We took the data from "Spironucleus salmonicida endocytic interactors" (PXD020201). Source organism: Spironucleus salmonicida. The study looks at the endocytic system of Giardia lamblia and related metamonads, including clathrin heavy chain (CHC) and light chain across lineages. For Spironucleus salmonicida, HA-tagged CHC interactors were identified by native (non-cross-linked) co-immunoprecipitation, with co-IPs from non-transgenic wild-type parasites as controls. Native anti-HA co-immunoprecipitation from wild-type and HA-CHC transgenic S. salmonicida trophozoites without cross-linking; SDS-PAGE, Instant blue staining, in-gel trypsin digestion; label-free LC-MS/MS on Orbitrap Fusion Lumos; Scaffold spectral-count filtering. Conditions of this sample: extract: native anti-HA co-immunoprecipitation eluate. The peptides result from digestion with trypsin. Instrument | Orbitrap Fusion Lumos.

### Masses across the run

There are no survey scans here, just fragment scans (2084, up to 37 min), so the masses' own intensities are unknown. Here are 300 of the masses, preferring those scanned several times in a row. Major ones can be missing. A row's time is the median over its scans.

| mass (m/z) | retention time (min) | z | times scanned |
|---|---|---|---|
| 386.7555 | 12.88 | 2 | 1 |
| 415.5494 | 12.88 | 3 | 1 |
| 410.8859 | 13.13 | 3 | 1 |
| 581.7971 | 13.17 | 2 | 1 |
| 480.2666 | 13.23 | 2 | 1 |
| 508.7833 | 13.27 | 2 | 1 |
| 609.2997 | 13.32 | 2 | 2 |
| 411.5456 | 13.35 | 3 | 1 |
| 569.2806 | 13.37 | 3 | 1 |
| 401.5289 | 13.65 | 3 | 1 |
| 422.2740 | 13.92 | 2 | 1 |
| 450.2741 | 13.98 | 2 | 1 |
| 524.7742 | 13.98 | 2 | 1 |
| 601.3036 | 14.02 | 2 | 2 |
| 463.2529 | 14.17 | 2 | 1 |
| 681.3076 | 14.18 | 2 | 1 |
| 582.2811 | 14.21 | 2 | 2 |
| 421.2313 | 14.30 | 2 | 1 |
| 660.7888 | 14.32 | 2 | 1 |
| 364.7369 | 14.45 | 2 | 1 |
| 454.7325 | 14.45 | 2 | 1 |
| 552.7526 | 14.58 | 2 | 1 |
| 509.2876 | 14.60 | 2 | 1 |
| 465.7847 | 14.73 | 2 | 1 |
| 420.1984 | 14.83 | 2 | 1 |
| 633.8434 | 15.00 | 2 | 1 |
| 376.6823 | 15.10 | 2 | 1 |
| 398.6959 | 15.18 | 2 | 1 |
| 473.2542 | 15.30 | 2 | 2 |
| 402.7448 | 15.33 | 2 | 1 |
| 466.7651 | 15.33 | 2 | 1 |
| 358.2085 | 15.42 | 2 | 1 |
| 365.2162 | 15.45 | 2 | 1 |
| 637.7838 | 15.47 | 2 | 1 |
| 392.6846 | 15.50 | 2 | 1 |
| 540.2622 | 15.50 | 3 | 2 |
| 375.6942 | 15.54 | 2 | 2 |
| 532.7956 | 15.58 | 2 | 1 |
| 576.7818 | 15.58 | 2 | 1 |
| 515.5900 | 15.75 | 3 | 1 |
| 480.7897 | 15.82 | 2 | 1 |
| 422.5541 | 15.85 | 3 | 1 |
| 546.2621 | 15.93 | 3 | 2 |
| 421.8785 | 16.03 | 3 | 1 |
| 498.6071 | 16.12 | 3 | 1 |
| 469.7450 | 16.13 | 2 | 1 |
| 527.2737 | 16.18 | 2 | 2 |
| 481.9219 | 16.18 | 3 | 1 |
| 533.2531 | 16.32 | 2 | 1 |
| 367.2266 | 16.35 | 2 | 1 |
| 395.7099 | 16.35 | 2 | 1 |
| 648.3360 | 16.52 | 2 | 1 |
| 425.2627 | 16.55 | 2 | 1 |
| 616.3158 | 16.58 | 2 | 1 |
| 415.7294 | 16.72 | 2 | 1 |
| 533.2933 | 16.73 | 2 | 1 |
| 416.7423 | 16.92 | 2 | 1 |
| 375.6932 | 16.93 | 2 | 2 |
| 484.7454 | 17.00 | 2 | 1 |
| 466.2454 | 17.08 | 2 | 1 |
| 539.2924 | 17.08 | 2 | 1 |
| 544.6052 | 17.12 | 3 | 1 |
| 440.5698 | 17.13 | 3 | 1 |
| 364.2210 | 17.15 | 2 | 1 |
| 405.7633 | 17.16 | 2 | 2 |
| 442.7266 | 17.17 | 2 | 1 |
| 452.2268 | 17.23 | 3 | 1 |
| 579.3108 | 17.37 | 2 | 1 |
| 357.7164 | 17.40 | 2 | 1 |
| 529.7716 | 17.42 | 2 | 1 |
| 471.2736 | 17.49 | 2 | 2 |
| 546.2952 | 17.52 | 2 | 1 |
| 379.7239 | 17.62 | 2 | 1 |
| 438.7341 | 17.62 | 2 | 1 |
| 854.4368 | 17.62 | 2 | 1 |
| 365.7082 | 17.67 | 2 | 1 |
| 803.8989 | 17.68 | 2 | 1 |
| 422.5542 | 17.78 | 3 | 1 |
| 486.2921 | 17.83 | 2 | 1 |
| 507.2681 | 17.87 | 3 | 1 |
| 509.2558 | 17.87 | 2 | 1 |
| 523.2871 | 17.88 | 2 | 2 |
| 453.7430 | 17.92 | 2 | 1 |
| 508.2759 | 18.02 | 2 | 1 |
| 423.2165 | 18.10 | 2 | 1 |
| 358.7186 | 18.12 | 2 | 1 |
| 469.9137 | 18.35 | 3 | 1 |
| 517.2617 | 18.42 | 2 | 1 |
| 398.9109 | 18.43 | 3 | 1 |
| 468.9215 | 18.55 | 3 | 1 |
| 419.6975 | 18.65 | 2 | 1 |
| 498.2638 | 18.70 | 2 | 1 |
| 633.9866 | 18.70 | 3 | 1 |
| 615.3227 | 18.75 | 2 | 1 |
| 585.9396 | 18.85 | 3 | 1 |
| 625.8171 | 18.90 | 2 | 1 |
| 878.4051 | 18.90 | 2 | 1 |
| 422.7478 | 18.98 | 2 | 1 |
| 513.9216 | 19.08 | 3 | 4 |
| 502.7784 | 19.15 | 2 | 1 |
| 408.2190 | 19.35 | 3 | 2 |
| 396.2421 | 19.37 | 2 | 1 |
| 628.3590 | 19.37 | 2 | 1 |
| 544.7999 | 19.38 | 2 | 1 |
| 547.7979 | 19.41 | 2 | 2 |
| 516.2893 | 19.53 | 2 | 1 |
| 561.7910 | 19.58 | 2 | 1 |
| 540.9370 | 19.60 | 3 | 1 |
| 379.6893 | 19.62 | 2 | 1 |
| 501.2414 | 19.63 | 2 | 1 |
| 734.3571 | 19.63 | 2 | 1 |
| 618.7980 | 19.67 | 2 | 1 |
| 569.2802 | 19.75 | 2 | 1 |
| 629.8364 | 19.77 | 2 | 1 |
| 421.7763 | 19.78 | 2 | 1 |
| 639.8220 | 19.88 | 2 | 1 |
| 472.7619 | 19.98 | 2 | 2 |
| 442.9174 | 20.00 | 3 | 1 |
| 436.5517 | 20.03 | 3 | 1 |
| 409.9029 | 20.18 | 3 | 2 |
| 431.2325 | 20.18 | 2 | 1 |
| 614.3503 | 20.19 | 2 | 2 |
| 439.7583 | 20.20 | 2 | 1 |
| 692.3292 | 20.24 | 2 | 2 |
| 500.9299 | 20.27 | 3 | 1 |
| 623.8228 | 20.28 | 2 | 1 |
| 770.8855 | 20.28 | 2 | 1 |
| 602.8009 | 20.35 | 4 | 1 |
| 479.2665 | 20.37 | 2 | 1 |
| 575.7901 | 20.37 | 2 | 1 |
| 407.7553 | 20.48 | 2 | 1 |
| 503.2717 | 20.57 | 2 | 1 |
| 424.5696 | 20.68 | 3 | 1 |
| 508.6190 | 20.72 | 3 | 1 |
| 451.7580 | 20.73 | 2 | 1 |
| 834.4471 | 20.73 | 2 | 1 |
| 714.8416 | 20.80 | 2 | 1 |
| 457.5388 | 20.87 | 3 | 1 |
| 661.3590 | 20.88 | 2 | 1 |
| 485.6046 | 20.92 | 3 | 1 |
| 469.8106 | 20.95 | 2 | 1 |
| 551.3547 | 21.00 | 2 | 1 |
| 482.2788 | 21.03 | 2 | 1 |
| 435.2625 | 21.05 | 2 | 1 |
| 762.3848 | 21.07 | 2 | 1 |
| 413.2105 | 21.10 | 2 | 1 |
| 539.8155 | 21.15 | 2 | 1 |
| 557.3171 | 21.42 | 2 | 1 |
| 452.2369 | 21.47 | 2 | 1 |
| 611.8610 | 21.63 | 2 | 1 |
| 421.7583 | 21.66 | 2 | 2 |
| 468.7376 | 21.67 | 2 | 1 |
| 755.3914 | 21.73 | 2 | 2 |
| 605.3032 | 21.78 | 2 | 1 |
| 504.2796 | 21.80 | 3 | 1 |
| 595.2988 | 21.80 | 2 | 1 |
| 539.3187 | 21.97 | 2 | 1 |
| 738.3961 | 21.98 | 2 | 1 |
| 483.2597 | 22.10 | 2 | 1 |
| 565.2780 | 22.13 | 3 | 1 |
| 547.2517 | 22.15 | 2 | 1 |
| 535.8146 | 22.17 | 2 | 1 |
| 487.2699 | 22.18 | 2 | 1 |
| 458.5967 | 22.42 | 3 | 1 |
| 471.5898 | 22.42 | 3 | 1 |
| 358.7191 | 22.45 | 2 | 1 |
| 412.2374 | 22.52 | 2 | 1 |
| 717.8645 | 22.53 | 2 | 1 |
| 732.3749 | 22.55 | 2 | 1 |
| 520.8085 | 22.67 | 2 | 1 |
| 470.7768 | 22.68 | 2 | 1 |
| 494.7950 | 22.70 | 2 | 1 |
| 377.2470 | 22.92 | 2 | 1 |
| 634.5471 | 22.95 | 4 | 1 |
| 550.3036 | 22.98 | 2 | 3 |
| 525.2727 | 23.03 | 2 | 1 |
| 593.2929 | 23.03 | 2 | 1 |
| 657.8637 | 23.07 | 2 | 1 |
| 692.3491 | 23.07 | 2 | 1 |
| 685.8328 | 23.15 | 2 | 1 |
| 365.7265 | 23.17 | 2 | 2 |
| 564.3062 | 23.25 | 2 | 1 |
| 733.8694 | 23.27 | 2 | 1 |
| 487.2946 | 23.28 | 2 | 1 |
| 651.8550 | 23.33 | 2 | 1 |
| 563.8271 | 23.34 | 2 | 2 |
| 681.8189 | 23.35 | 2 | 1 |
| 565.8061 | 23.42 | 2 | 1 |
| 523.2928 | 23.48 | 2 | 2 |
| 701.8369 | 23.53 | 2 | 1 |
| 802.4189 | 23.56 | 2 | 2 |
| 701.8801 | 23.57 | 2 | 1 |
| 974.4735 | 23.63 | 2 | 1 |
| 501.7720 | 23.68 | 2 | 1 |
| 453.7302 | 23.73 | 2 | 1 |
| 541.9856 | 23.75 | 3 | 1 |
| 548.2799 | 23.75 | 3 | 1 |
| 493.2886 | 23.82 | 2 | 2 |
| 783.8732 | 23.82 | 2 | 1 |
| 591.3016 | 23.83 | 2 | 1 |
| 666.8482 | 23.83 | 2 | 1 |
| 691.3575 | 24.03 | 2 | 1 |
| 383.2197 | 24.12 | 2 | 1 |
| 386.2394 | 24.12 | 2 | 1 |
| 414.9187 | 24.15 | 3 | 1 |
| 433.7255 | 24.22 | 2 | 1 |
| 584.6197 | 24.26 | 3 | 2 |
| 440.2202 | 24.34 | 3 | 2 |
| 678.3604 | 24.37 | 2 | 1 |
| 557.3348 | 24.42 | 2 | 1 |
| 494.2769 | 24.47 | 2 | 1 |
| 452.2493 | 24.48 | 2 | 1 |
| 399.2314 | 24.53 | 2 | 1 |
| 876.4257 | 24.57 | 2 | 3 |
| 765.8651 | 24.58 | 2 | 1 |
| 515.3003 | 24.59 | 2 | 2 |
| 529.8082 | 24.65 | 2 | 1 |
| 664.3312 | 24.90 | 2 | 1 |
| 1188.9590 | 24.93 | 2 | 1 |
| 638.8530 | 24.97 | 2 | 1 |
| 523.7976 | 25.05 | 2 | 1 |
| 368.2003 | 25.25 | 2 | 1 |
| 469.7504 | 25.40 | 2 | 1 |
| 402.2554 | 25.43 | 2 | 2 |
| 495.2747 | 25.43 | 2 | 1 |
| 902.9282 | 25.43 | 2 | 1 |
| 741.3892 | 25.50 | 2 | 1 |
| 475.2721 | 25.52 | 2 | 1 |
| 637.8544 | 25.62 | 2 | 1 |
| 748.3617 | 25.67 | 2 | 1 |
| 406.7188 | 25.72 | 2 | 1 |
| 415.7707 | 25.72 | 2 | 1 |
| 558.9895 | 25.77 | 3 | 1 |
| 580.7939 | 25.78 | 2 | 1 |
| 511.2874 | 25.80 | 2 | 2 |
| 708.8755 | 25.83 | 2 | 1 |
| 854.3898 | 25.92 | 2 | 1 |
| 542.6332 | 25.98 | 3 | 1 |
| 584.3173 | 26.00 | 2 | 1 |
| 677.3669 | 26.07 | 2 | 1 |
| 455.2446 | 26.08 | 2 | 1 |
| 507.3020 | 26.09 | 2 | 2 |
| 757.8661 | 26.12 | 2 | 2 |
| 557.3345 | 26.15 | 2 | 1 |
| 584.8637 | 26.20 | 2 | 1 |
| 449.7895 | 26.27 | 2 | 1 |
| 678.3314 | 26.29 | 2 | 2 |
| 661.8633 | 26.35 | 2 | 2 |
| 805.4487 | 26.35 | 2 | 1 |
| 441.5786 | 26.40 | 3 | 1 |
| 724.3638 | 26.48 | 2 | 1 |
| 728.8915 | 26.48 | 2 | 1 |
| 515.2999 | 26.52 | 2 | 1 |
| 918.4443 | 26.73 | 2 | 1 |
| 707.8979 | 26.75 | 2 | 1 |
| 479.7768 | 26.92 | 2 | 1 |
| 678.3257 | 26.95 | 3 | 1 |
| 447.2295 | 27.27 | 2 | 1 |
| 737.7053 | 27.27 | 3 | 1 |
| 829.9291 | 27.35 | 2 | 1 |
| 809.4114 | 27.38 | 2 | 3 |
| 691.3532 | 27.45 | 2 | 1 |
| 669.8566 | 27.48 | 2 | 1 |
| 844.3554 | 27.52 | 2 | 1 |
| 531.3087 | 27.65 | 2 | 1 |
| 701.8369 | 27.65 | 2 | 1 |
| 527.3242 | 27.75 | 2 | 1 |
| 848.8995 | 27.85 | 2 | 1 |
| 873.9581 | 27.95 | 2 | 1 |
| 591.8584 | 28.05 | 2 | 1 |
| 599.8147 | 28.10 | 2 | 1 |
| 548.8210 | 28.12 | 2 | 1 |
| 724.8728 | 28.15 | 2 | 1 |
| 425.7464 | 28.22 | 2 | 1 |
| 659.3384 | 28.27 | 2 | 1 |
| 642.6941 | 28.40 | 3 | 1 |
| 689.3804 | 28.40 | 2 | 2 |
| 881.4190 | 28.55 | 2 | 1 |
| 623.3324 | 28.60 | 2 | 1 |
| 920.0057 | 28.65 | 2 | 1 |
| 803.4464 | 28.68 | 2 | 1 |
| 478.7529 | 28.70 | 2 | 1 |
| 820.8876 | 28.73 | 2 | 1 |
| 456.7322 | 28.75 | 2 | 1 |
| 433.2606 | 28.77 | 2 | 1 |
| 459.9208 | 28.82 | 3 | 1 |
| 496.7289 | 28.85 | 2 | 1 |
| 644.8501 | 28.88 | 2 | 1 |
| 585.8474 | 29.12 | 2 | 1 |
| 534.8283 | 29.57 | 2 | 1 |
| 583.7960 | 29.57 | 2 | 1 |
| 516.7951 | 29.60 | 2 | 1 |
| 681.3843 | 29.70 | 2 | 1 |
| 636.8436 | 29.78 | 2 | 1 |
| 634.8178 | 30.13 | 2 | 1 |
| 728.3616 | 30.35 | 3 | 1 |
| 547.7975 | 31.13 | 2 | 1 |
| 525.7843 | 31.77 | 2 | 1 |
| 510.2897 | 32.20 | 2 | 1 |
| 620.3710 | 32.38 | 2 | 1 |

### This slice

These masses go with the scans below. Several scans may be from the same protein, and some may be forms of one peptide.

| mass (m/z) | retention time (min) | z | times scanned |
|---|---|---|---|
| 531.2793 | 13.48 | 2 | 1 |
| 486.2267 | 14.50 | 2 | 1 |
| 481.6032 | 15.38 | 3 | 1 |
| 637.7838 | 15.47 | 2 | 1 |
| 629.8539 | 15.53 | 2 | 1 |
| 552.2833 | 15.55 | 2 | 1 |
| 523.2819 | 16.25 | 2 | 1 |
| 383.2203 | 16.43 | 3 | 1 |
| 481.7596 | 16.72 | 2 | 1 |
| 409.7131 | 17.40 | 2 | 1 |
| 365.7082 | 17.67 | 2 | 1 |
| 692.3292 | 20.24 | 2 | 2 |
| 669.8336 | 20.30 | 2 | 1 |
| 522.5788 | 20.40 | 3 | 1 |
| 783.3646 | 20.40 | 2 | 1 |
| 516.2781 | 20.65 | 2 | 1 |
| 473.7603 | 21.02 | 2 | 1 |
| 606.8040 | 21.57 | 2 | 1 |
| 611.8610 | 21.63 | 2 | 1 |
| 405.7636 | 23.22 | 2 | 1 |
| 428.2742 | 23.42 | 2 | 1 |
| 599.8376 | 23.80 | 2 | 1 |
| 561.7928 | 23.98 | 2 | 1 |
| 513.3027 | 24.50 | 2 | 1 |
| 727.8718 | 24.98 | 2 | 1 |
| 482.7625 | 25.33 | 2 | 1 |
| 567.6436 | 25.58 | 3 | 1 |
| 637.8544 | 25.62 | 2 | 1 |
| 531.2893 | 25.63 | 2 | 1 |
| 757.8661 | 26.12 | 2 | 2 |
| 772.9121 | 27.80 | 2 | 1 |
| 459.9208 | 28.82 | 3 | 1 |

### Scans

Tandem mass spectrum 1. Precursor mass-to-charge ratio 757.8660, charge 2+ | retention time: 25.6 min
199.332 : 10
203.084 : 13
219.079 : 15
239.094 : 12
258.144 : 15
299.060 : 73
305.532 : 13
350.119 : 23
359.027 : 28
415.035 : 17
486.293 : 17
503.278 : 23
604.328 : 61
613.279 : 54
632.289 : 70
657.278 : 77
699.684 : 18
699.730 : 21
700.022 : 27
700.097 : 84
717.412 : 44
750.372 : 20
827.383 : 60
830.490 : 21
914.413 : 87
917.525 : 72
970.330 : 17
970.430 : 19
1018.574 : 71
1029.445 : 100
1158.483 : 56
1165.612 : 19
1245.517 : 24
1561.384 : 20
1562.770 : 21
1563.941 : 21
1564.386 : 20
Likeliest peptide: MAM(ox)M(ox)TSIITDLQK
Chance of being right: 0.50
Competing matches: M(ox)AMM(ox)TSIITDLQK (0.45)
Protein: Clathrin heavy chain (SS50377_14164, V6LQ88)
Explained peaks (best match): {"y4": 503.278, "y5": 604.328, "y6": 717.412, "y7": 830.490, "y8": 917.525, "y9": 1018.574, "y10": 1165.612, "b2": 203.084, "b3": 350.119, "y2-NH3": 258.144}

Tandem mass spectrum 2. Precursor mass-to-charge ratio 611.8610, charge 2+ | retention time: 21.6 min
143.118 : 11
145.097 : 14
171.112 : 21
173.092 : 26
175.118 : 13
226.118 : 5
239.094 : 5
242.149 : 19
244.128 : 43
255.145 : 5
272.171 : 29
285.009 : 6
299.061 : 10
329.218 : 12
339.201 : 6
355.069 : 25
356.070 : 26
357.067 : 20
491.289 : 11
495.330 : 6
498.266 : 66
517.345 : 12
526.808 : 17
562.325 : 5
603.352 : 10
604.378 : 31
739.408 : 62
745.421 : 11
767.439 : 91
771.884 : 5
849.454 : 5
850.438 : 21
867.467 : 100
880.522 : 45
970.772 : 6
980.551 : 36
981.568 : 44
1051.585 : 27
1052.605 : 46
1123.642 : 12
Likeliest peptide: VAATLYSTLKR
Chance of being right: 0.99
Protein: Clathrin heavy chain (SS50377_14164, V6LQ88)
Explained peaks: {"y1": 175.118, "y4": 517.345, "y5": 604.378, "y6": 767.439, "y7": 880.522, "y8": 981.568, "y8(2+)": 491.289, "y9": 1052.605, "y9(2+)": 526.808, "y10": 1123.642, "y10(2+)": 562.325, "b2": 171.112, "b3": 242.149, "a2": 143.118, "prec-NH3(2+)": 603.352}
Further peaks fit a co-eluting peptide: TAAIQQLPEPR, charge 2, m/z 612.34; its peaks: b2 173.092, b3 244.128, y2 272.171, y4 498.266, y6 739.408, y7 867.467, y8 980.551, y9 1051.585

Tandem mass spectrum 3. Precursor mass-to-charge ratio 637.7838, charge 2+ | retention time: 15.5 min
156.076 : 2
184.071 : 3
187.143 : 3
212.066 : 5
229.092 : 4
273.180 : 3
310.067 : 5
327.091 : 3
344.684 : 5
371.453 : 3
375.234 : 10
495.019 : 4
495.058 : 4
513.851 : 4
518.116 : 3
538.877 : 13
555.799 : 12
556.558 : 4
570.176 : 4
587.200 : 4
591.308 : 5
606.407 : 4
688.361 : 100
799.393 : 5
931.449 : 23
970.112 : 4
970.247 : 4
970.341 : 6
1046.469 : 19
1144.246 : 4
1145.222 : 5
Likeliest peptide: NNDNEPTDSIR
Chance of being right: 0.99
Protein: ATPase associated with various cellular activities family protein (SS50377_15465, V6LL54)
Explained peaks: {"y3": 375.234, "y5": 591.308, "y6": 688.361, "y6(2+)": 344.684, "y8": 931.449, "y9": 1046.469, "b2": 229.092, "b5": 587.200, "y7-H2O": 799.393, "b2-NH3": 212.066, "b3-NH3": 327.091, "b5-NH3": 570.176, "b9-NH3": 970.341}

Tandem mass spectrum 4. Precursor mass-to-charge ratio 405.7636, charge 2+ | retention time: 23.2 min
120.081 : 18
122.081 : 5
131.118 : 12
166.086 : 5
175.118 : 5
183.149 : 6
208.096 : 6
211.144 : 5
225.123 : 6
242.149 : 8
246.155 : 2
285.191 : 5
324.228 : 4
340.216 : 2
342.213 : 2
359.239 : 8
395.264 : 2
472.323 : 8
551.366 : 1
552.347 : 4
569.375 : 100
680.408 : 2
Likeliest peptide: LQPLLAR
Chance of being right: 0.60
Competing matches: IQPIIAR (0.40)
Protein: Clathrin heavy chain (SS50377_14164, V6LQ88)
Explained peaks (best match): {"y1": 175.118, "y2": 246.155, "y3": 359.239, "y4": 472.323, "y5": 569.375, "y5(2+)": 285.191, "b2": 242.149, "y3-NH3": 342.213, "y5-NH3": 552.347, "y6-NH3": 680.408, "b2-NH3": 225.123, "internal PL-CO": 183.149, "internal PL": 211.144, "internal PLL": 324.228, "internal PLLA": 395.264}

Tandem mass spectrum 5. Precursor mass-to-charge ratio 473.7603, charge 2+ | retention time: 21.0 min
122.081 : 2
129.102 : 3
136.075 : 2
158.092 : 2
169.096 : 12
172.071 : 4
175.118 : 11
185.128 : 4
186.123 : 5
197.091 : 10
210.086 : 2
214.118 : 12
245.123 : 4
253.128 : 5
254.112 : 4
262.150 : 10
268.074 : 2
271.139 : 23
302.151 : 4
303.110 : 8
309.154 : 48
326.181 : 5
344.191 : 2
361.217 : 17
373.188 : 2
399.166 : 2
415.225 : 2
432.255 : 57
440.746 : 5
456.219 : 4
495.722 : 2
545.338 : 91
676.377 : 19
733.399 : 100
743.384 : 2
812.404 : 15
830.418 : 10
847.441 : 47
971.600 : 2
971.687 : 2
Likeliest peptide: VNGMLAVSR
Chance of being right: 0.99
Protein: Protein phosphatase 2C (SS50377_16590, V6LG99)
Explained peaks: {"y1": 175.118, "y2": 262.150, "y3": 361.217, "y4": 432.255, "y5": 545.338, "y6": 676.377, "y7": 733.399, "y8": 847.441, "b2": 214.118, "b3": 271.139, "y1-NH3": 158.092, "y2-NH3": 245.123, "y3-NH3": 344.191, "y4-NH3": 415.225, "y8-NH3": 830.418, "b2-NH3": 197.091, "b3-H2O": 253.128, "b3-NH3": 254.112, "a2": 186.123, "internal NG": 172.071, "internal LA": 185.128, "internal GML": 302.151, "internal NGM": 303.110, "internal GMLA": 373.188}

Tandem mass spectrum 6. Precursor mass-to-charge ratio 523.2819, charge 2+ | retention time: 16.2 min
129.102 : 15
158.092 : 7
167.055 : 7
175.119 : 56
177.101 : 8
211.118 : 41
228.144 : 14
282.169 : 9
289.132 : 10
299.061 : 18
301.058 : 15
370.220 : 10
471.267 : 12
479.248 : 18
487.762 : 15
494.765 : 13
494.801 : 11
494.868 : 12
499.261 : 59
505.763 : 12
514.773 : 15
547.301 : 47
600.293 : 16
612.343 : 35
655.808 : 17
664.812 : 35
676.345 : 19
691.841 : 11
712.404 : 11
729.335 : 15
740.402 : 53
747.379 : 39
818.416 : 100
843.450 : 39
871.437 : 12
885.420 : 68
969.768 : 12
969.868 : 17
Likeliest peptide: ARAAELQMR
Chance of being right: 0.99
Protein: Protein phosphatase 2C (SS50377_16590, V6LG99)
Explained peaks: {"y1": 175.119, "y4": 547.301, "y5": 676.345, "y6": 747.379, "y7": 818.416, "y8(2+)": 487.762, "b2": 228.144, "b4": 370.220, "b5": 499.261, "b6": 612.343, "b7": 740.402, "b8": 871.437, "y1-NH3": 158.092, "y2-NH3": 289.132, "y8-NH3(2+)": 479.248, "b2-NH3": 211.118, "b4-NH3(2+)": 177.101, "a5": 471.267, "a7": 712.404, "a8": 843.450}

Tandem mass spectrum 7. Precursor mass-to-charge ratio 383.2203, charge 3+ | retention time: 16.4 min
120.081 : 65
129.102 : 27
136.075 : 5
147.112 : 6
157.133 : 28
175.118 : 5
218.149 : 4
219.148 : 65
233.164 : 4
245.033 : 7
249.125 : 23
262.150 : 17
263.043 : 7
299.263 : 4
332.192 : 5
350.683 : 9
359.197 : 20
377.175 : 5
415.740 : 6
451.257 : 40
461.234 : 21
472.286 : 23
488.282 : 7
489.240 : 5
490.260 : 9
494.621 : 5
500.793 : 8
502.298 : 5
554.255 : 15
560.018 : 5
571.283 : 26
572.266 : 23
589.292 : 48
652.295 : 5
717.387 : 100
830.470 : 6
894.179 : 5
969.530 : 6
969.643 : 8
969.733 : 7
Likeliest peptide: FVAIKQENAK
Chance of being right: 0.99
Protein: Transmembrane protein (SS50377_13914, V6LMT0)
Explained peaks: {"y1": 147.112, "y2": 218.149, "y3": 332.192, "y4": 461.234, "y5": 589.292, "y6": 717.387, "y6(2+)": 359.197, "y7": 830.470, "y7(2+)": 415.740, "y8(2+)": 451.257, "y9(2+)": 500.793, "y1-H2O": 129.102, "y5-H2O": 571.283, "y5-NH3": 572.266, "y6-NH3(2+)": 350.683, "a2": 219.148, "F immonium": 120.081}

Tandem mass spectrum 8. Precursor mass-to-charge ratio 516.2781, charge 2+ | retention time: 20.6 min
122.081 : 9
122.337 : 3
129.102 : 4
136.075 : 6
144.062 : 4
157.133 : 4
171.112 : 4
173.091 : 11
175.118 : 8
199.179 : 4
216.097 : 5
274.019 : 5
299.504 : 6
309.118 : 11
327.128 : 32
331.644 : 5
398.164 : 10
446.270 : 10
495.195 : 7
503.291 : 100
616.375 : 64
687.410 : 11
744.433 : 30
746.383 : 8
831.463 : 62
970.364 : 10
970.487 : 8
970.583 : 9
Likeliest peptide: EASGALGGLTR
Chance of being right: 0.99
Protein: threonine--tRNA ligase (SS50377_10888, V6LW53)
Explained peaks: {"y1": 175.118, "y4": 446.270, "y5": 503.291, "y6": 616.375, "y7": 687.410, "y8": 744.433, "y9": 831.463, "b4-H2O": 327.128, "b5-H2O": 398.164, "a2": 173.091, "internal LG": 171.112, "internal ASG": 216.097}

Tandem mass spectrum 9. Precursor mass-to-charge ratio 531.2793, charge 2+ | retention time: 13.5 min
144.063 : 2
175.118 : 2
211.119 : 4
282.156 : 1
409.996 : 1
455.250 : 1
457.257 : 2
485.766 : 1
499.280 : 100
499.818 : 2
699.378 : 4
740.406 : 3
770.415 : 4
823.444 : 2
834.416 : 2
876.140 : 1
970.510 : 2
Compared with scan 6, the neutral mass is about 15.99 Da heavier. The peaks in common include scan 6's b7 and y1. Moved by the same mass: scan 6's y7 to 834.416.
Likeliest peptide: ARAAELQM(ox)R
Chance of being right: 0.90
Protein: Protein phosphatase 2C (SS50377_16590, V6LG99)
Explained peaks: {"y1": 175.118, "y4(2+)": 282.156, "y7": 834.416, "b7": 740.406, "y6-CH4SO": 699.378, "y7-CH4SO": 770.415, "b2-NH3": 211.119, "b8-CH4SO": 823.444, "prec-CH4SO(2+)": 499.280}

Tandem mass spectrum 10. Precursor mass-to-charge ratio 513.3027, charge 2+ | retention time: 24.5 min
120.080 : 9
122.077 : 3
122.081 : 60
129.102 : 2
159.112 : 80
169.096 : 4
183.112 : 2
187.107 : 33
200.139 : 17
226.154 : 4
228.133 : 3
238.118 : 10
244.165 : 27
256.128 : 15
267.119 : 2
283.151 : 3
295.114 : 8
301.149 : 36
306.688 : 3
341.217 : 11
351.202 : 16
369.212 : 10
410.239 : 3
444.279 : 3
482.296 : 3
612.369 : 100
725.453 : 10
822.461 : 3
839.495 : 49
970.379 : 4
Likeliest peptide: SVNLPASLPK
Chance of being right: 0.99
Protein: ASF1 like histone chaperone domain-containing protein (SS50377_17194, V6LF59)
Explained peaks: {"y2": 244.165, "y4": 444.279, "y6": 612.369, "y6(2+)": 306.688, "y7": 725.453, "y8": 839.495, "b2": 187.107, "b3": 301.149, "y1-H2O": 129.102, "y2-H2O": 226.154, "b2-H2O": 169.096, "a2": 159.112, "internal NL-CO": 200.139, "internal NL": 228.133, "internal PAS-H2O": 238.118, "internal PAS": 256.128, "internal LPAS": 369.212}

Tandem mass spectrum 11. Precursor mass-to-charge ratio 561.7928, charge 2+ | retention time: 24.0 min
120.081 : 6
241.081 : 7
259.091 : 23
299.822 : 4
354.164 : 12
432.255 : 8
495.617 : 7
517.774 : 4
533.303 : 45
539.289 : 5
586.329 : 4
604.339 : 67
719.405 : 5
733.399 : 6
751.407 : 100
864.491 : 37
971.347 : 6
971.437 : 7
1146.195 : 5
Likeliest peptide: EEIFATAVSR
Chance of being right: 0.99
Protein: Clathrin heavy chain (SS50377_14164, V6LQ88)
Explained peaks: {"y4": 432.255, "y5": 533.303, "y6": 604.339, "y7": 751.407, "y8": 864.491, "b2": 259.091, "y6-H2O": 586.329, "y7-H2O": 733.399, "b2-H2O": 241.081, "b3-H2O": 354.164, "F immonium": 120.081}

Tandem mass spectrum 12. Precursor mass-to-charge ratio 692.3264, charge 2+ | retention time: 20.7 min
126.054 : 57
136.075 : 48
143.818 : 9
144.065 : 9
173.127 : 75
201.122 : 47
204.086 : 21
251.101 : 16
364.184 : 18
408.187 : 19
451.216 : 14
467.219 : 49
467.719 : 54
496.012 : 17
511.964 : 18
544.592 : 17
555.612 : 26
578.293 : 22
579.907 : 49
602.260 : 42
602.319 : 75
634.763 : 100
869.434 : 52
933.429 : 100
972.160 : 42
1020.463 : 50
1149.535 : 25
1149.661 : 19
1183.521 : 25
Likeliest peptide: SIYSPEEAVNM(ox)K
Chance of being right: 0.90
Protein: Stress-induced protein sti1 (SS50377_16779, V6LGQ7)
Explained peaks: {"y3": 408.187, "y5": 578.293, "y8": 933.429, "y8(2+)": 467.219, "y9": 1020.463, "y10": 1183.521, "b2": 201.122, "b3": 364.184, "b4": 451.216, "y8-CH4SO": 869.434, "a2": 173.127, "internal YS": 251.101, "Y immonium": 136.075, "y8(2+) M+1": 467.719}

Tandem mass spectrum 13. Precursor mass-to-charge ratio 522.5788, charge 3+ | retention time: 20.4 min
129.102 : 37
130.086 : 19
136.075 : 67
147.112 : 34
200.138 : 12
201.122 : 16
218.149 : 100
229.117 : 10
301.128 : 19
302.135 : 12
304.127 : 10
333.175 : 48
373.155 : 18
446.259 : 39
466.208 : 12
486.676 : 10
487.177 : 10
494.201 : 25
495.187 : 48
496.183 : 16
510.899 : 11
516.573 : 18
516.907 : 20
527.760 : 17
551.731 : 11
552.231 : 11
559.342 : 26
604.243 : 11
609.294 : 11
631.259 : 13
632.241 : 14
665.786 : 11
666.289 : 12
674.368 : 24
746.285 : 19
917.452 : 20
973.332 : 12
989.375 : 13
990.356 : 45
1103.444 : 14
Likeliest peptide: QGYYHNEDLIDAK
Chance of being right: 0.99
Protein: Clathrin heavy chain (SS50377_14164, V6LQ88)
Explained peaks: {"y1": 147.112, "y2": 218.149, "y3": 333.175, "y4": 446.259, "y5": 559.342, "y6": 674.368, "y8": 917.452, "y9(2+)": 527.760, "y10(2+)": 609.294, "y1-H2O": 129.102, "y1-NH3": 130.086, "y2-H2O": 200.138, "y2-NH3": 201.122, "b4-H2O": 494.201, "b4-NH3": 495.187, "b5-H2O": 631.259, "b5-NH3": 632.241, "b6-NH3": 746.285, "b6-H2O(2+)": 373.155, "b8-H2O": 989.375, "b8-NH3": 990.356, "b9-NH3": 1103.444, "b9-H2O(2+)": 551.731, "b11-H2O(2+)": 665.786, "prec-H2O(3+)": 516.573, "internal DL": 229.117, "internal YH": 301.128, "Y immonium": 136.075, "prec-H2O(3+) M+1": 516.907, "b9-H2O(2+) M+1": 552.231, "b11-H2O(2+) M+1": 666.289}

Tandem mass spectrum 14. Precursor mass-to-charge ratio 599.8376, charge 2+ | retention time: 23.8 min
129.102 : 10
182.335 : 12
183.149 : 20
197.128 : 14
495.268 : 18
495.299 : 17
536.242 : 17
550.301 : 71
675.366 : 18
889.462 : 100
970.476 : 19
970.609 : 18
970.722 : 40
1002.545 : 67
Likeliest peptide: VPIVDNSVIDK
Chance of being right: 0.90
Protein: Ribosomal protein L7 (SS50377_17199, V6LF62)
Explained peaks: {"y6": 675.366, "y8": 889.462, "y9": 1002.545, "y10(2+)": 550.301, "b2": 197.128, "y1-H2O": 129.102}

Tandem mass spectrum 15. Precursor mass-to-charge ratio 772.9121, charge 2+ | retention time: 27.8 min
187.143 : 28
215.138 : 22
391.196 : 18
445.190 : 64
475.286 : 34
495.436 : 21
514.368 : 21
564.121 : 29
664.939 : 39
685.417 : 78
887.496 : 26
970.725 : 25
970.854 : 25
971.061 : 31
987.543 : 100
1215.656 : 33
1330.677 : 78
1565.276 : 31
Likeliest peptide: TLDDLTNSPISQLK
Chance of being right: 0.90
Protein: Clathrin heavy chain (SS50377_14164, V6LQ88)
Explained peaks: {"y4": 475.286, "y6": 685.417, "y9": 987.543, "y11": 1215.656, "y12": 1330.677, "b2": 215.138, "b4": 445.190, "a2": 187.143}

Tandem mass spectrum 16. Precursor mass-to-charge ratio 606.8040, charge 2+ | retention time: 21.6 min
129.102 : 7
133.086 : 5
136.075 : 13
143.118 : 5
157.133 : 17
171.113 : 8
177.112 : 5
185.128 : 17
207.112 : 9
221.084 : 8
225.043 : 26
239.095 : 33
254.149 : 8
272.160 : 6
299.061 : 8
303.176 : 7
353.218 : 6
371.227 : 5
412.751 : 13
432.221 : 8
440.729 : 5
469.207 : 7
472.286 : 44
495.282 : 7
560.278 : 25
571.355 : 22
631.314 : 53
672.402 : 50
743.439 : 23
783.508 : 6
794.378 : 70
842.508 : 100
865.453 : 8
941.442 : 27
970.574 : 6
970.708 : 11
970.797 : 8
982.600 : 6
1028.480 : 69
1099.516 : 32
Likeliest peptide: IASFYAQEAGR
Chance of being right: 0.99
Protein: Clathrin heavy chain (SS50377_14164, V6LQ88)
Explained peaks: {"y3": 303.176, "y4": 432.221, "y5": 560.278, "y6": 631.314, "y7": 794.378, "y8": 941.442, "y9": 1028.480, "y10": 1099.516, "b2": 185.128, "b3": 272.160, "b3-H2O": 254.149, "a2": 157.133, "internal ASFY": 469.207, "Y immonium": 136.075}

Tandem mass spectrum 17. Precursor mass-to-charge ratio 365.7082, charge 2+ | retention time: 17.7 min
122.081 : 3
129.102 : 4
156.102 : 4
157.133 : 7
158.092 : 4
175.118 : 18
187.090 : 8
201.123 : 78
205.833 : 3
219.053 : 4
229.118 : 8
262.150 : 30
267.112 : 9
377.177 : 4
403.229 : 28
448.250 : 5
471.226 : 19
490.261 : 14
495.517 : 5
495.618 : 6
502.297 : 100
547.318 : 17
Likeliest peptide: DLQGGLK
Chance of being right: 0.50
Protein: a variant or close relative of Outer-arm dynein gamma (SS50377_25678, A0A9P8RWI0), if the peptide is right
Explained peaks: {"y5": 502.297, "b2": 229.118, "b5": 471.226, "y1-H2O": 129.102, "a2": 201.123}

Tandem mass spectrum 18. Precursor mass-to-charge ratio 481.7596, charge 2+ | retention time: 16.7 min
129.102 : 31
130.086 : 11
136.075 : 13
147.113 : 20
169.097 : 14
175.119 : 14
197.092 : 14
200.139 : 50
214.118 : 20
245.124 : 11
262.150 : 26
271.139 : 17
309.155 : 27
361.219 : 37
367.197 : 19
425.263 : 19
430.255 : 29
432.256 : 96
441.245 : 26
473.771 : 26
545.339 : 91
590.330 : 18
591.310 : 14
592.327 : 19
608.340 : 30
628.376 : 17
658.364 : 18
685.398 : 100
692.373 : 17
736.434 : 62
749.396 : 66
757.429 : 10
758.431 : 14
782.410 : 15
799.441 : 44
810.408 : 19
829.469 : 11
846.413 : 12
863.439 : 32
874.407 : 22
Compared with scan 5, this peptide measures about 16.00 Da heavier. Recurring here: scan 5's b2, b3, y1, y2, y3, y4 and y5. Shifted by that mass: scan 5's y6 to 692.373, y7 to 749.396, y8 to 863.439.
Likeliest peptide: VNGM(ox)LAVSR
Chance of being right: 0.99
Protein: Protein phosphatase 2C (SS50377_16590, V6LG99)
Explained peaks: {"y1": 175.119, "y2": 262.150, "y3": 361.219, "y4": 432.256, "y5": 545.339, "y6": 692.373, "y7": 749.396, "y8": 863.439, "b2": 214.118, "b3": 271.139, "y2-NH3": 245.124, "y6-CH4SO": 628.376, "y7-CH4SO": 685.398, "y8-CH4SO": 799.441, "y8-NH3": 846.413, "b2-NH3": 197.092}

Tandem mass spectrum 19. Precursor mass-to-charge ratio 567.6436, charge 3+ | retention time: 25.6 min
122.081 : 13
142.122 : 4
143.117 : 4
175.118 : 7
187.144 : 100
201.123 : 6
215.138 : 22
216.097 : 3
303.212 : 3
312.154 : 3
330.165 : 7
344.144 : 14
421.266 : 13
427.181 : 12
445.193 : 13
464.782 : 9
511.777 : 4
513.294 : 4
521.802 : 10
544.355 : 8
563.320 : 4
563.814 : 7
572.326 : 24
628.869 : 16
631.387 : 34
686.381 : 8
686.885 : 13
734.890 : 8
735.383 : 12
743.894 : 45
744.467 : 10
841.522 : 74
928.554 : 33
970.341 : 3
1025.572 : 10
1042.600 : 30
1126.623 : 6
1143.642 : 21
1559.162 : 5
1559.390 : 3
Against scan 15, the neutral mass is about 156.10 Da heavier. Shared peaks include that scan's b2 and b4. Moved by the same mass: scan 15's y4 to 631.387 (y5 here), y6 to 841.522 (y7 here), y9 to 1143.642 (y10 here).
Likeliest peptide: TLDDLTNSPISQLKR
Chance of being right: 0.99
Protein: Clathrin heavy chain (SS50377_14164, V6LQ88)
Explained peaks: {"y1": 175.118, "y2": 303.212, "y4": 544.355, "y5": 631.387, "y6": 744.467, "y7": 841.522, "y7(2+)": 421.266, "y8": 928.554, "y8(2+)": 464.782, "y9": 1042.600, "y9(2+)": 521.802, "y10": 1143.642, "y10(2+)": 572.326, "y11(2+)": 628.869, "y12(2+)": 686.381, "y13(2+)": 743.894, "b2": 215.138, "b3": 330.165, "b4": 445.193, "y9-NH3": 1025.572, "y9-NH3(2+)": 513.294, "y10-NH3": 1126.623, "y10-H2O(2+)": 563.320, "y10-NH3(2+)": 563.814, "y13-H2O(2+)": 734.890, "y13-NH3(2+)": 735.383, "b3-H2O": 312.154, "b4-H2O": 427.181, "a2": 187.144, "internal IS": 201.123, "internal TN": 216.097, "internal LDD": 344.144}

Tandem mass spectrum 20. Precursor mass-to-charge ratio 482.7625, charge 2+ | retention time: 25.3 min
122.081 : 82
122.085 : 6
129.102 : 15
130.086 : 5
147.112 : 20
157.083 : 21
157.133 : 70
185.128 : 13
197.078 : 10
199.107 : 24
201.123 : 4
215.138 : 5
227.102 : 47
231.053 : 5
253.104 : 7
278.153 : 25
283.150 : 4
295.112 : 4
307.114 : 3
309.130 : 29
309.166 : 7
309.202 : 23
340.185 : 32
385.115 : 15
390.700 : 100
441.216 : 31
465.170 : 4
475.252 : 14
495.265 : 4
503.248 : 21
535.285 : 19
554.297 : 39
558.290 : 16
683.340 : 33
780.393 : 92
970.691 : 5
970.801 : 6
Likeliest peptide: AIPEIYMK
Chance of being right: 0.99
Protein: Ribosomal protein L7 (SS50377_17199, V6LF62)
Explained peaks: {"y1": 147.112, "y2": 278.153, "y3": 441.216, "y4": 554.297, "y5": 683.340, "y6": 780.393, "y6(2+)": 390.700, "b2": 185.128, "y1-H2O": 129.102, "y1-NH3": 130.086, "a2": 157.133, "internal PE-CO": 199.107, "internal PE": 227.102, "internal YM": 295.112, "internal IPE": 340.185, "internal PEIY": 503.248}

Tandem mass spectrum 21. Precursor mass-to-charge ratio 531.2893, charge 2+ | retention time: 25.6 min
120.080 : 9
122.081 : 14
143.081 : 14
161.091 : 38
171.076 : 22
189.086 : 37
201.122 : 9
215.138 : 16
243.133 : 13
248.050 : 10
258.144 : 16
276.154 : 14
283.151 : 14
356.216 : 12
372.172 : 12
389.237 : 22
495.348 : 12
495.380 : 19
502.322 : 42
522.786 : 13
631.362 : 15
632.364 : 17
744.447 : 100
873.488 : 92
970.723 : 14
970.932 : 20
Likeliest peptide: STELELLEK
Chance of being right: 0.99
Protein: Transmembrane protein (SS50377_13914, V6LMT0)
Explained peaks: {"y2": 276.154, "y3": 389.237, "y4": 502.322, "y5": 631.362, "y6": 744.447, "y7": 873.488, "b2": 189.086, "y2-H2O": 258.144, "b2-H2O": 171.076, "a2": 161.091, "internal EL-CO": 215.138, "internal EL": 243.133, "internal LEL": 356.216, "internal ELE": 372.172}

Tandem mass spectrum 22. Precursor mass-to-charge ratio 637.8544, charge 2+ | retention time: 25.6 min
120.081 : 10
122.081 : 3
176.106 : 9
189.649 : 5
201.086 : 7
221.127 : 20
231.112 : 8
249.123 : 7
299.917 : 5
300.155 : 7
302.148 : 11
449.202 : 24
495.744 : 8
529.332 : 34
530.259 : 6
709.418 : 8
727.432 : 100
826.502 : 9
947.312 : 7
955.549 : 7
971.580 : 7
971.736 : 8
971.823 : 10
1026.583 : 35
Likeliest peptide: FTAEVPTPTLAK
Chance of being right: 0.90
Protein: ASF1 like histone chaperone domain-containing protein (SS50377_17194, V6LF59)
Explained peaks: {"y5": 529.332, "y7": 727.432, "y8": 826.502, "y9": 955.549, "y10": 1026.583, "b2": 249.123, "b4": 449.202, "y7-H2O": 709.418, "b2-H2O": 231.112, "b3-H2O": 302.148, "b5-H2O": 530.259, "a2": 221.127, "internal AE": 201.086, "internal AEV": 300.155, "F immonium": 120.081}

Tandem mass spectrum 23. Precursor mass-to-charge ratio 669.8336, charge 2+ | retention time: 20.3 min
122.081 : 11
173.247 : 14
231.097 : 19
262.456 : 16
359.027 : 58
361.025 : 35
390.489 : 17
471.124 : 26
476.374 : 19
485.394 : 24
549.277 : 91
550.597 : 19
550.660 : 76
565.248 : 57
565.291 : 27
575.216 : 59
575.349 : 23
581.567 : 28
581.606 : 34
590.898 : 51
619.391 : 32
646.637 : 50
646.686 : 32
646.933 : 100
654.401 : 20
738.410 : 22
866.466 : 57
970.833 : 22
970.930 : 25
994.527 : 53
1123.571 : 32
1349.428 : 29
Likeliest peptide: NTEQQYVTLSR
Chance of being right: 0.99
Protein: Uncharacterized protein (SS50377_15141, V6LKF0)
Explained peaks: {"y5": 575.349, "y6": 738.410, "y7": 866.466, "y8": 994.527, "y9": 1123.571}

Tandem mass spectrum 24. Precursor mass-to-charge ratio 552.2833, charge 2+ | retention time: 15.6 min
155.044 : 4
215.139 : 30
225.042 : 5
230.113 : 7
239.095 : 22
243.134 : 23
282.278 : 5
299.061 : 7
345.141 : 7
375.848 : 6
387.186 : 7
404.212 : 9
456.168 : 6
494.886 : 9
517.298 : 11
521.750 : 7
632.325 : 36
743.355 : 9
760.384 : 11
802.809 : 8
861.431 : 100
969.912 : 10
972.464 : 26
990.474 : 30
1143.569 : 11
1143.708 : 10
Likeliest peptide: IETQDIQEK
Chance of being right: 0.99
Protein: Transmembrane protein (SS50377_13914, V6LMT0)
Explained peaks: {"y3": 404.212, "y4": 517.298, "y5": 632.325, "y6": 760.384, "y7": 861.431, "y8": 990.474, "b2": 243.134, "y3-NH3": 387.186, "y6-NH3": 743.355, "y8-H2O": 972.464, "a2": 215.139, "internal TQ": 230.113, "internal TQD": 345.141}

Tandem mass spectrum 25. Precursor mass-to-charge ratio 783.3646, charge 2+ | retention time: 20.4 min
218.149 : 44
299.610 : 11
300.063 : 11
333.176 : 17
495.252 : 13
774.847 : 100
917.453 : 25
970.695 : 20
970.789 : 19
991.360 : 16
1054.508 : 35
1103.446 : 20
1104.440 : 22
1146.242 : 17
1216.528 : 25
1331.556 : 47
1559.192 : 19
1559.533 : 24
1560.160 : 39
Same neutral mass as scan 13, at another charge and at about the same time. Recurring here: scan 13's y2, y3 and y8.
Likeliest peptide: QGYYHNEDLIDAK
Chance of being right: 0.90
Protein: Clathrin heavy chain (SS50377_14164, V6LQ88)
Explained peaks: {"y2": 218.149, "y3": 333.176, "y8": 917.453, "y9": 1054.508, "b9-NH3": 1103.446, "b10-NH3": 1216.528, "b11-NH3": 1331.556, "prec-NH3(2+)": 774.847, "b9-NH3 M+1": 1104.440}

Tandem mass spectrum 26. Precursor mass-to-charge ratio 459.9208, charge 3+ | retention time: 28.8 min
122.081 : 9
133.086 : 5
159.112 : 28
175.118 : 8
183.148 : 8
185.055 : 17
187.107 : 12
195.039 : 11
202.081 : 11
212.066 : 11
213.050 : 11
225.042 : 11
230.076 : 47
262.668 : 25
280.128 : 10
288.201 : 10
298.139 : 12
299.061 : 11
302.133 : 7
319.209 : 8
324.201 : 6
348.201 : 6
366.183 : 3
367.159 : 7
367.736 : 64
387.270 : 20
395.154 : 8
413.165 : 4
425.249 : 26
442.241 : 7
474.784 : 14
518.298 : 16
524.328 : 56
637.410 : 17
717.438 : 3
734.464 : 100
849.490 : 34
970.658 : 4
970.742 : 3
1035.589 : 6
Likeliest peptide: DNLSVDPLHVLR
Chance of being right: 0.99
Protein: Clathrin heavy chain (SS50377_14164, V6LQ88)
Explained peaks: {"y1": 175.118, "y2": 288.201, "y3": 387.270, "y4": 524.328, "y4(2+)": 262.668, "y5": 637.410, "y5(2+)": 319.209, "y6": 734.464, "y6(2+)": 367.736, "y7": 849.490, "y7(2+)": 425.249, "y8(2+)": 474.784, "y9": 1035.589, "y9(2+)": 518.298, "b2": 230.076, "y6-NH3": 717.438, "b2-H2O": 212.066, "b2-NH3": 213.050, "b4-NH3": 413.165, "a2": 202.081, "internal SV-CO": 159.112, "internal SV": 187.107, "internal SVD": 302.133, "internal PLH": 348.201}

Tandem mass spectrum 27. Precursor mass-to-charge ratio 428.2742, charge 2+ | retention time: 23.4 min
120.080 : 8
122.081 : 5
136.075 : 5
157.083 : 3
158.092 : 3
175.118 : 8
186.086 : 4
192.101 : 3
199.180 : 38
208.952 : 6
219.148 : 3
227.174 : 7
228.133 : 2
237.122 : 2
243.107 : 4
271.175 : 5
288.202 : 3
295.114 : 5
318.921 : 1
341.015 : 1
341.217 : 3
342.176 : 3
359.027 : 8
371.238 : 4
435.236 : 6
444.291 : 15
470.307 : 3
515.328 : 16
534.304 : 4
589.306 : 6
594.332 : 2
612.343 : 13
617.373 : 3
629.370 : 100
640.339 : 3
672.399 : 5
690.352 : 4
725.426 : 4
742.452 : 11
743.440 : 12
Likeliest peptide: LINAGVLR
Chance of being right: 0.99
Protein: Stress-induced protein sti1 (SS50377_16779, V6LGQ7)
Explained peaks: {"y1": 175.118, "y2": 288.202, "y4": 444.291, "y5": 515.328, "y6": 629.370, "y7": 742.452, "b2": 227.174, "b3": 341.217, "y1-NH3": 158.092, "y2-NH3": 271.175, "y6-NH3": 612.343, "y7-NH3": 725.426, "a2": 199.180, "internal NA": 186.086, "internal IN": 228.133, "internal NAG": 243.107, "internal NAGV": 342.176}

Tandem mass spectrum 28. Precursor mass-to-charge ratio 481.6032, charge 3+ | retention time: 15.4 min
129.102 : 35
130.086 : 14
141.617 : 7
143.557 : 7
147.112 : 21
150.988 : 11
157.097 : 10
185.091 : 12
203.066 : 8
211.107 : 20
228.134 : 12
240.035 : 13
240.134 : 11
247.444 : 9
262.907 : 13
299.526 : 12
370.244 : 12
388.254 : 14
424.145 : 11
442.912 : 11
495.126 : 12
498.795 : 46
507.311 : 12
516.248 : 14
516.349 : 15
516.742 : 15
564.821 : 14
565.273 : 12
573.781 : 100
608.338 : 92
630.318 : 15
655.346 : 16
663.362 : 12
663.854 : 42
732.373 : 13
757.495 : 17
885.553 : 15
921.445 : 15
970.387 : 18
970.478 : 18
Likeliest peptide: VQSDQQQIKQLK
Chance of being right: 0.99
Protein: Transmembrane protein (SS50377_13914, V6LMT0)
Explained peaks: {"y1": 147.112, "y3": 388.254, "y4": 516.349, "y6": 757.495, "y7": 885.553, "y8(2+)": 507.311, "y9(2+)": 564.821, "y10(2+)": 608.338, "b2": 228.134, "y1-H2O": 129.102, "y1-NH3": 130.086, "y3-H2O": 370.244, "y8-NH3(2+)": 498.795, "y11-H2O(2+)": 663.362, "y11-NH3(2+)": 663.854, "b2-NH3": 211.107, "internal SD": 203.066}

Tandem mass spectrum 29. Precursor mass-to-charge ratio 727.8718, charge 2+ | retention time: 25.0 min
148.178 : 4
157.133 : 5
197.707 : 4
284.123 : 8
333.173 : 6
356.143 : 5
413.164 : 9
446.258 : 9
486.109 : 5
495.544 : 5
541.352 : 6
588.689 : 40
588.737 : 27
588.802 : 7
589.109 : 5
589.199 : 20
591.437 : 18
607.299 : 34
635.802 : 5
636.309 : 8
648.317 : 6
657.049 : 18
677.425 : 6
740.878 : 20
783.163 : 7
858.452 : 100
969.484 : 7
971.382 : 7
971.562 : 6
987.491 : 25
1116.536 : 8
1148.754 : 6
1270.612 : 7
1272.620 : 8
Likeliest peptide: IAGPEEPLSDLGEK
Chance of being right: 0.99
Protein: histone acetyltransferase (SS50377_13941, V6LMP8)
Explained peaks: {"y3": 333.173, "y4": 446.258, "y6": 648.317, "y8": 858.452, "y9": 987.491, "y10": 1116.536, "y11(2+)": 607.299, "y12": 1270.612, "y12(2+)": 635.802, "y9-H2O": 969.484, "a2": 157.133, "internal GPE": 284.123, "internal PEE": 356.143, "internal GPEE": 413.164, "y12(2+) M+1": 636.309}

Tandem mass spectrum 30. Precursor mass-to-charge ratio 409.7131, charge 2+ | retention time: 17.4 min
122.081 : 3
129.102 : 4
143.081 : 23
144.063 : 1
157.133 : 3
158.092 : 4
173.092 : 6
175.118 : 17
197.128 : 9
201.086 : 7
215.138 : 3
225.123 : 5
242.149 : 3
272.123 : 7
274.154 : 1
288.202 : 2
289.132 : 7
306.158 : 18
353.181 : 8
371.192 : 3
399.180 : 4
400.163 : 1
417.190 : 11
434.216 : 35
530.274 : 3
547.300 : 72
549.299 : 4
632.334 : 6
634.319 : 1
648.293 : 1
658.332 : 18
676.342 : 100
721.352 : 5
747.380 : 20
Compared with scan 6, the neutral mass is about 227.14 Da lighter. Recurring here: scan 6's y1, y4, y5 and y6. Moved by the same mass: that scan's b4 to 143.081 (b2 here), b5 to 272.123 (b3 here).
Likeliest peptide: AAELQMR
Chance of being right: 0.99
Protein: Protein phosphatase 2C (SS50377_16590, V6LG99)
Explained peaks: {"y1": 175.118, "y2": 306.158, "y3": 434.216, "y4": 547.300, "y4(2+)": 274.154, "y5": 676.342, "y6": 747.380, "b2": 143.081, "b3": 272.123, "y1-NH3": 158.092, "y2-NH3": 289.132, "y3-NH3": 417.190, "y4-NH3": 530.274, "y5-H2O": 658.332, "internal AE-CO": 173.092, "internal AE": 201.086, "internal LQ": 242.149, "internal ELQ-H2O": 353.181, "internal ELQ": 371.192}

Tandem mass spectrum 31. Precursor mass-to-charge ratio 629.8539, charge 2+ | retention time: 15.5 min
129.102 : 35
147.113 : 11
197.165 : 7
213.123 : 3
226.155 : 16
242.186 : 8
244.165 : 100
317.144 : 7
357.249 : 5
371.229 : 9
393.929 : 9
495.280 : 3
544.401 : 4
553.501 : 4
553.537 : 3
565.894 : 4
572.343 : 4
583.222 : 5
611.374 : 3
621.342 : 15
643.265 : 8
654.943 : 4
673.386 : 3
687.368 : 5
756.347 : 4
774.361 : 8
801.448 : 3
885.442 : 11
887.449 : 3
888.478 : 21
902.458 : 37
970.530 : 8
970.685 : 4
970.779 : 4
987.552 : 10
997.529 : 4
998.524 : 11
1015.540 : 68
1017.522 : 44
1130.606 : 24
Likeliest peptide: KLESQTSQIPK
Chance of being right: 0.99
Protein: Transmembrane protein (SS50377_13914, V6LMT0)
Explained peaks: {"y1": 147.113, "y2": 244.165, "y3": 357.249, "y5": 572.343, "y6": 673.386, "y7": 801.448, "y8": 888.478, "y9": 1017.522, "y10": 1130.606, "b2": 242.186, "b3": 371.229, "b6": 687.368, "b8": 902.458, "b9": 1015.540, "y1-H2O": 129.102, "y2-H2O": 226.155, "b9-H2O": 997.529, "b9-NH3": 998.524, "a9": 987.552, "prec-NH3(2+)": 621.342, "internal SQT": 317.144}

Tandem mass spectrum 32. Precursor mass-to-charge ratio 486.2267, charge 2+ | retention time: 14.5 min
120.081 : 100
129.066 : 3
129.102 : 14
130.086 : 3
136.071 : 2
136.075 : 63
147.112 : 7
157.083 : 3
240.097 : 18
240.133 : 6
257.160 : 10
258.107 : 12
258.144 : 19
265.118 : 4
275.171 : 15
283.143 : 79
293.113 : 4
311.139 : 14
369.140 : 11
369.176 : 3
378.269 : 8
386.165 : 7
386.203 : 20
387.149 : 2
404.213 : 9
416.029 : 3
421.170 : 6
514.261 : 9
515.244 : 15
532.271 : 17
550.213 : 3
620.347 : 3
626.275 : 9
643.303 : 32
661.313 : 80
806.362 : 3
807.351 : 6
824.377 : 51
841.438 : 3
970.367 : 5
Likeliest peptide: FYEQEQK
Chance of being right: 0.98
Protein: Transmembrane protein (SS50377_13914, V6LMT0)
Explained peaks: {"y1": 147.112, "y2": 275.171, "y3": 404.213, "y4": 532.271, "y5": 661.313, "y6": 824.377, "b2": 311.139, "y1-H2O": 129.102, "y1-NH3": 130.086, "y2-H2O": 257.160, "y2-NH3": 258.144, "y3-H2O": 386.203, "y4-H2O": 514.261, "y4-NH3": 515.244, "y5-H2O": 643.303, "y6-H2O": 806.362, "y6-NH3": 807.351, "a2": 283.143, "internal EQ-H2O": 240.097, "internal EQ": 258.107, "internal YE-CO": 265.118, "internal YE": 293.113, "internal EQE-H2O": 369.140, "internal QEQ": 386.165, "internal EQE": 387.149, "internal YEQ": 421.170, "internal YEQE": 550.213, "F immonium": 120.081, "Y immonium": 136.075}

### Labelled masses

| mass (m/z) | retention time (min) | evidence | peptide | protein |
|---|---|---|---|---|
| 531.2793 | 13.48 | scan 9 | ARAAELQM(ox)R | Protein phosphatase 2C (V6LG99) |
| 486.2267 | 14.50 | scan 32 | FYEQEQK | Transmembrane protein (V6LMT0) |
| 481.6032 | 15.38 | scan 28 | VQSDQQQIKQLK | Transmembrane protein (V6LMT0) |
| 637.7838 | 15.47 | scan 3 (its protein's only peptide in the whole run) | NNDNEPTDSIR | ATPase associated with various cellular activities family protein (V6LL54) (rests on one peptide) |
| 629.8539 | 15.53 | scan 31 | KLESQTSQIPK | Transmembrane protein (V6LMT0) |
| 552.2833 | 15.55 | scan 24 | IETQDIQEK | Transmembrane protein (V6LMT0) |
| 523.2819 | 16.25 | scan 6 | ARAAELQMR | Protein phosphatase 2C (V6LG99) |
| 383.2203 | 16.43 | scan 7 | FVAIKQENAK | Transmembrane protein (V6LMT0) |
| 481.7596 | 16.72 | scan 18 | VNGM(ox)LAVSR | Protein phosphatase 2C (V6LG99) |
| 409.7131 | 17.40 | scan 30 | AAELQMR | Protein phosphatase 2C (V6LG99) |
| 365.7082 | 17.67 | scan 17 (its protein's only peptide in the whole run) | DLQGGLK (uncertain) | a variant or close relative of Outer-arm dynein gamma (A0A9P8RWI0), if the peptide is right (rests on one peptide) |
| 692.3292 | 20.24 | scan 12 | SIYSPEEAVNM(ox)K | Stress-induced protein sti1 (V6LGQ7) |
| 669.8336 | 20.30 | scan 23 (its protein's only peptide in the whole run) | NTEQQYVTLSR | Uncharacterized protein (V6LKF0) (rests on one peptide) |
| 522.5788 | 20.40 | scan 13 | QGYYHNEDLIDAK | Clathrin heavy chain (V6LQ88) |
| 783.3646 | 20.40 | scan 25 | QGYYHNEDLIDAK | Clathrin heavy chain (V6LQ88) |
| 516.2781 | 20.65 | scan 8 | EASGALGGLTR | threonine--tRNA ligase (V6LW53) |
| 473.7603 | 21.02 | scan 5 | VNGMLAVSR | Protein phosphatase 2C (V6LG99) |
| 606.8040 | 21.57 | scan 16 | IASFYAQEAGR | Clathrin heavy chain (V6LQ88) |
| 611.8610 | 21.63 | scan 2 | VAATLYSTLKR | Clathrin heavy chain (V6LQ88) |
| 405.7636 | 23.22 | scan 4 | LQPLLAR (I or L uncertain) | Clathrin heavy chain (V6LQ88) |
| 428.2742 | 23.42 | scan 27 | LINAGVLR | Stress-induced protein sti1 (V6LGQ7) |
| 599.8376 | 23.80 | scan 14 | VPIVDNSVIDK | Ribosomal protein L7 (V6LF62) |
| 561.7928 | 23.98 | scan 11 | EEIFATAVSR | Clathrin heavy chain (V6LQ88) |
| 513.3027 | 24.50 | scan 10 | SVNLPASLPK | ASF1 like histone chaperone domain-containing protein (V6LF59) |
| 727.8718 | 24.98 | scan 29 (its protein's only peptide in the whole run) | IAGPEEPLSDLGEK | histone acetyltransferase (V6LMP8) (rests on one peptide) |
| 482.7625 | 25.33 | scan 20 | AIPEIYMK | Ribosomal protein L7 (V6LF62) |
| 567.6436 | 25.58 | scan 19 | TLDDLTNSPISQLKR | Clathrin heavy chain (V6LQ88) |
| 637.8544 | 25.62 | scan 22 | FTAEVPTPTLAK | ASF1 like histone chaperone domain-containing protein (V6LF59) |
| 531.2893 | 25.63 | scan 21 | STELELLEK | Transmembrane protein (V6LMT0) |
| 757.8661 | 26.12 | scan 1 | MAM(ox)M(ox)TSIITDLQK (site uncertain) | Clathrin heavy chain (V6LQ88) |
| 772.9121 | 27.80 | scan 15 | TLDDLTNSPISQLK | Clathrin heavy chain (V6LQ88) |
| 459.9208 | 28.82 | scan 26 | DNLSVDPLHVLR | Clathrin heavy chain (V6LQ88) |

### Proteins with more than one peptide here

- Scans 1, 2, 4, 11, 13, 15, 16, 19, 25 and 26: 9 peptides of Clathrin heavy chain (SS50377_14164, V6LQ88). These scans cover residues 665-675, 1621-1633, 1636-1647, 1690-1696, 1705-1730, 1779-1788 and 1819-1831 of its 1865 residues.
- Scans 5, 6, 9, 18 and 30: 3 peptides of Protein phosphatase 2C (SS50377_16590, V6LG99). These scans cover residues 69-77 and 250-258 of its 402 residues.
- Scans 7, 21, 24, 28, 31 and 32: 6 peptides of Transmembrane protein (SS50377_13914, V6LMT0). These scans cover residues 135-143, 148-158, 205-216, 219-228, 291-297 and 369-377 of its 411 residues.
- Scans 10 and 22: 2 peptides of ASF1 like histone chaperone domain-containing protein (SS50377_17194, V6LF59). These scans cover residues 59-68 and 72-83 of its 222 residues.
- Scans 12 and 27: 2 peptides of Stress-induced protein sti1 (SS50377_16779, V6LGQ7). These scans cover residues 374-385 and 571-578 of its 585 residues.
- Scans 14 and 20: 2 peptides of Ribosomal protein L7 (SS50377_17199, V6LF62). These scans cover residues 2-9 and 156-166 of its 235 residues.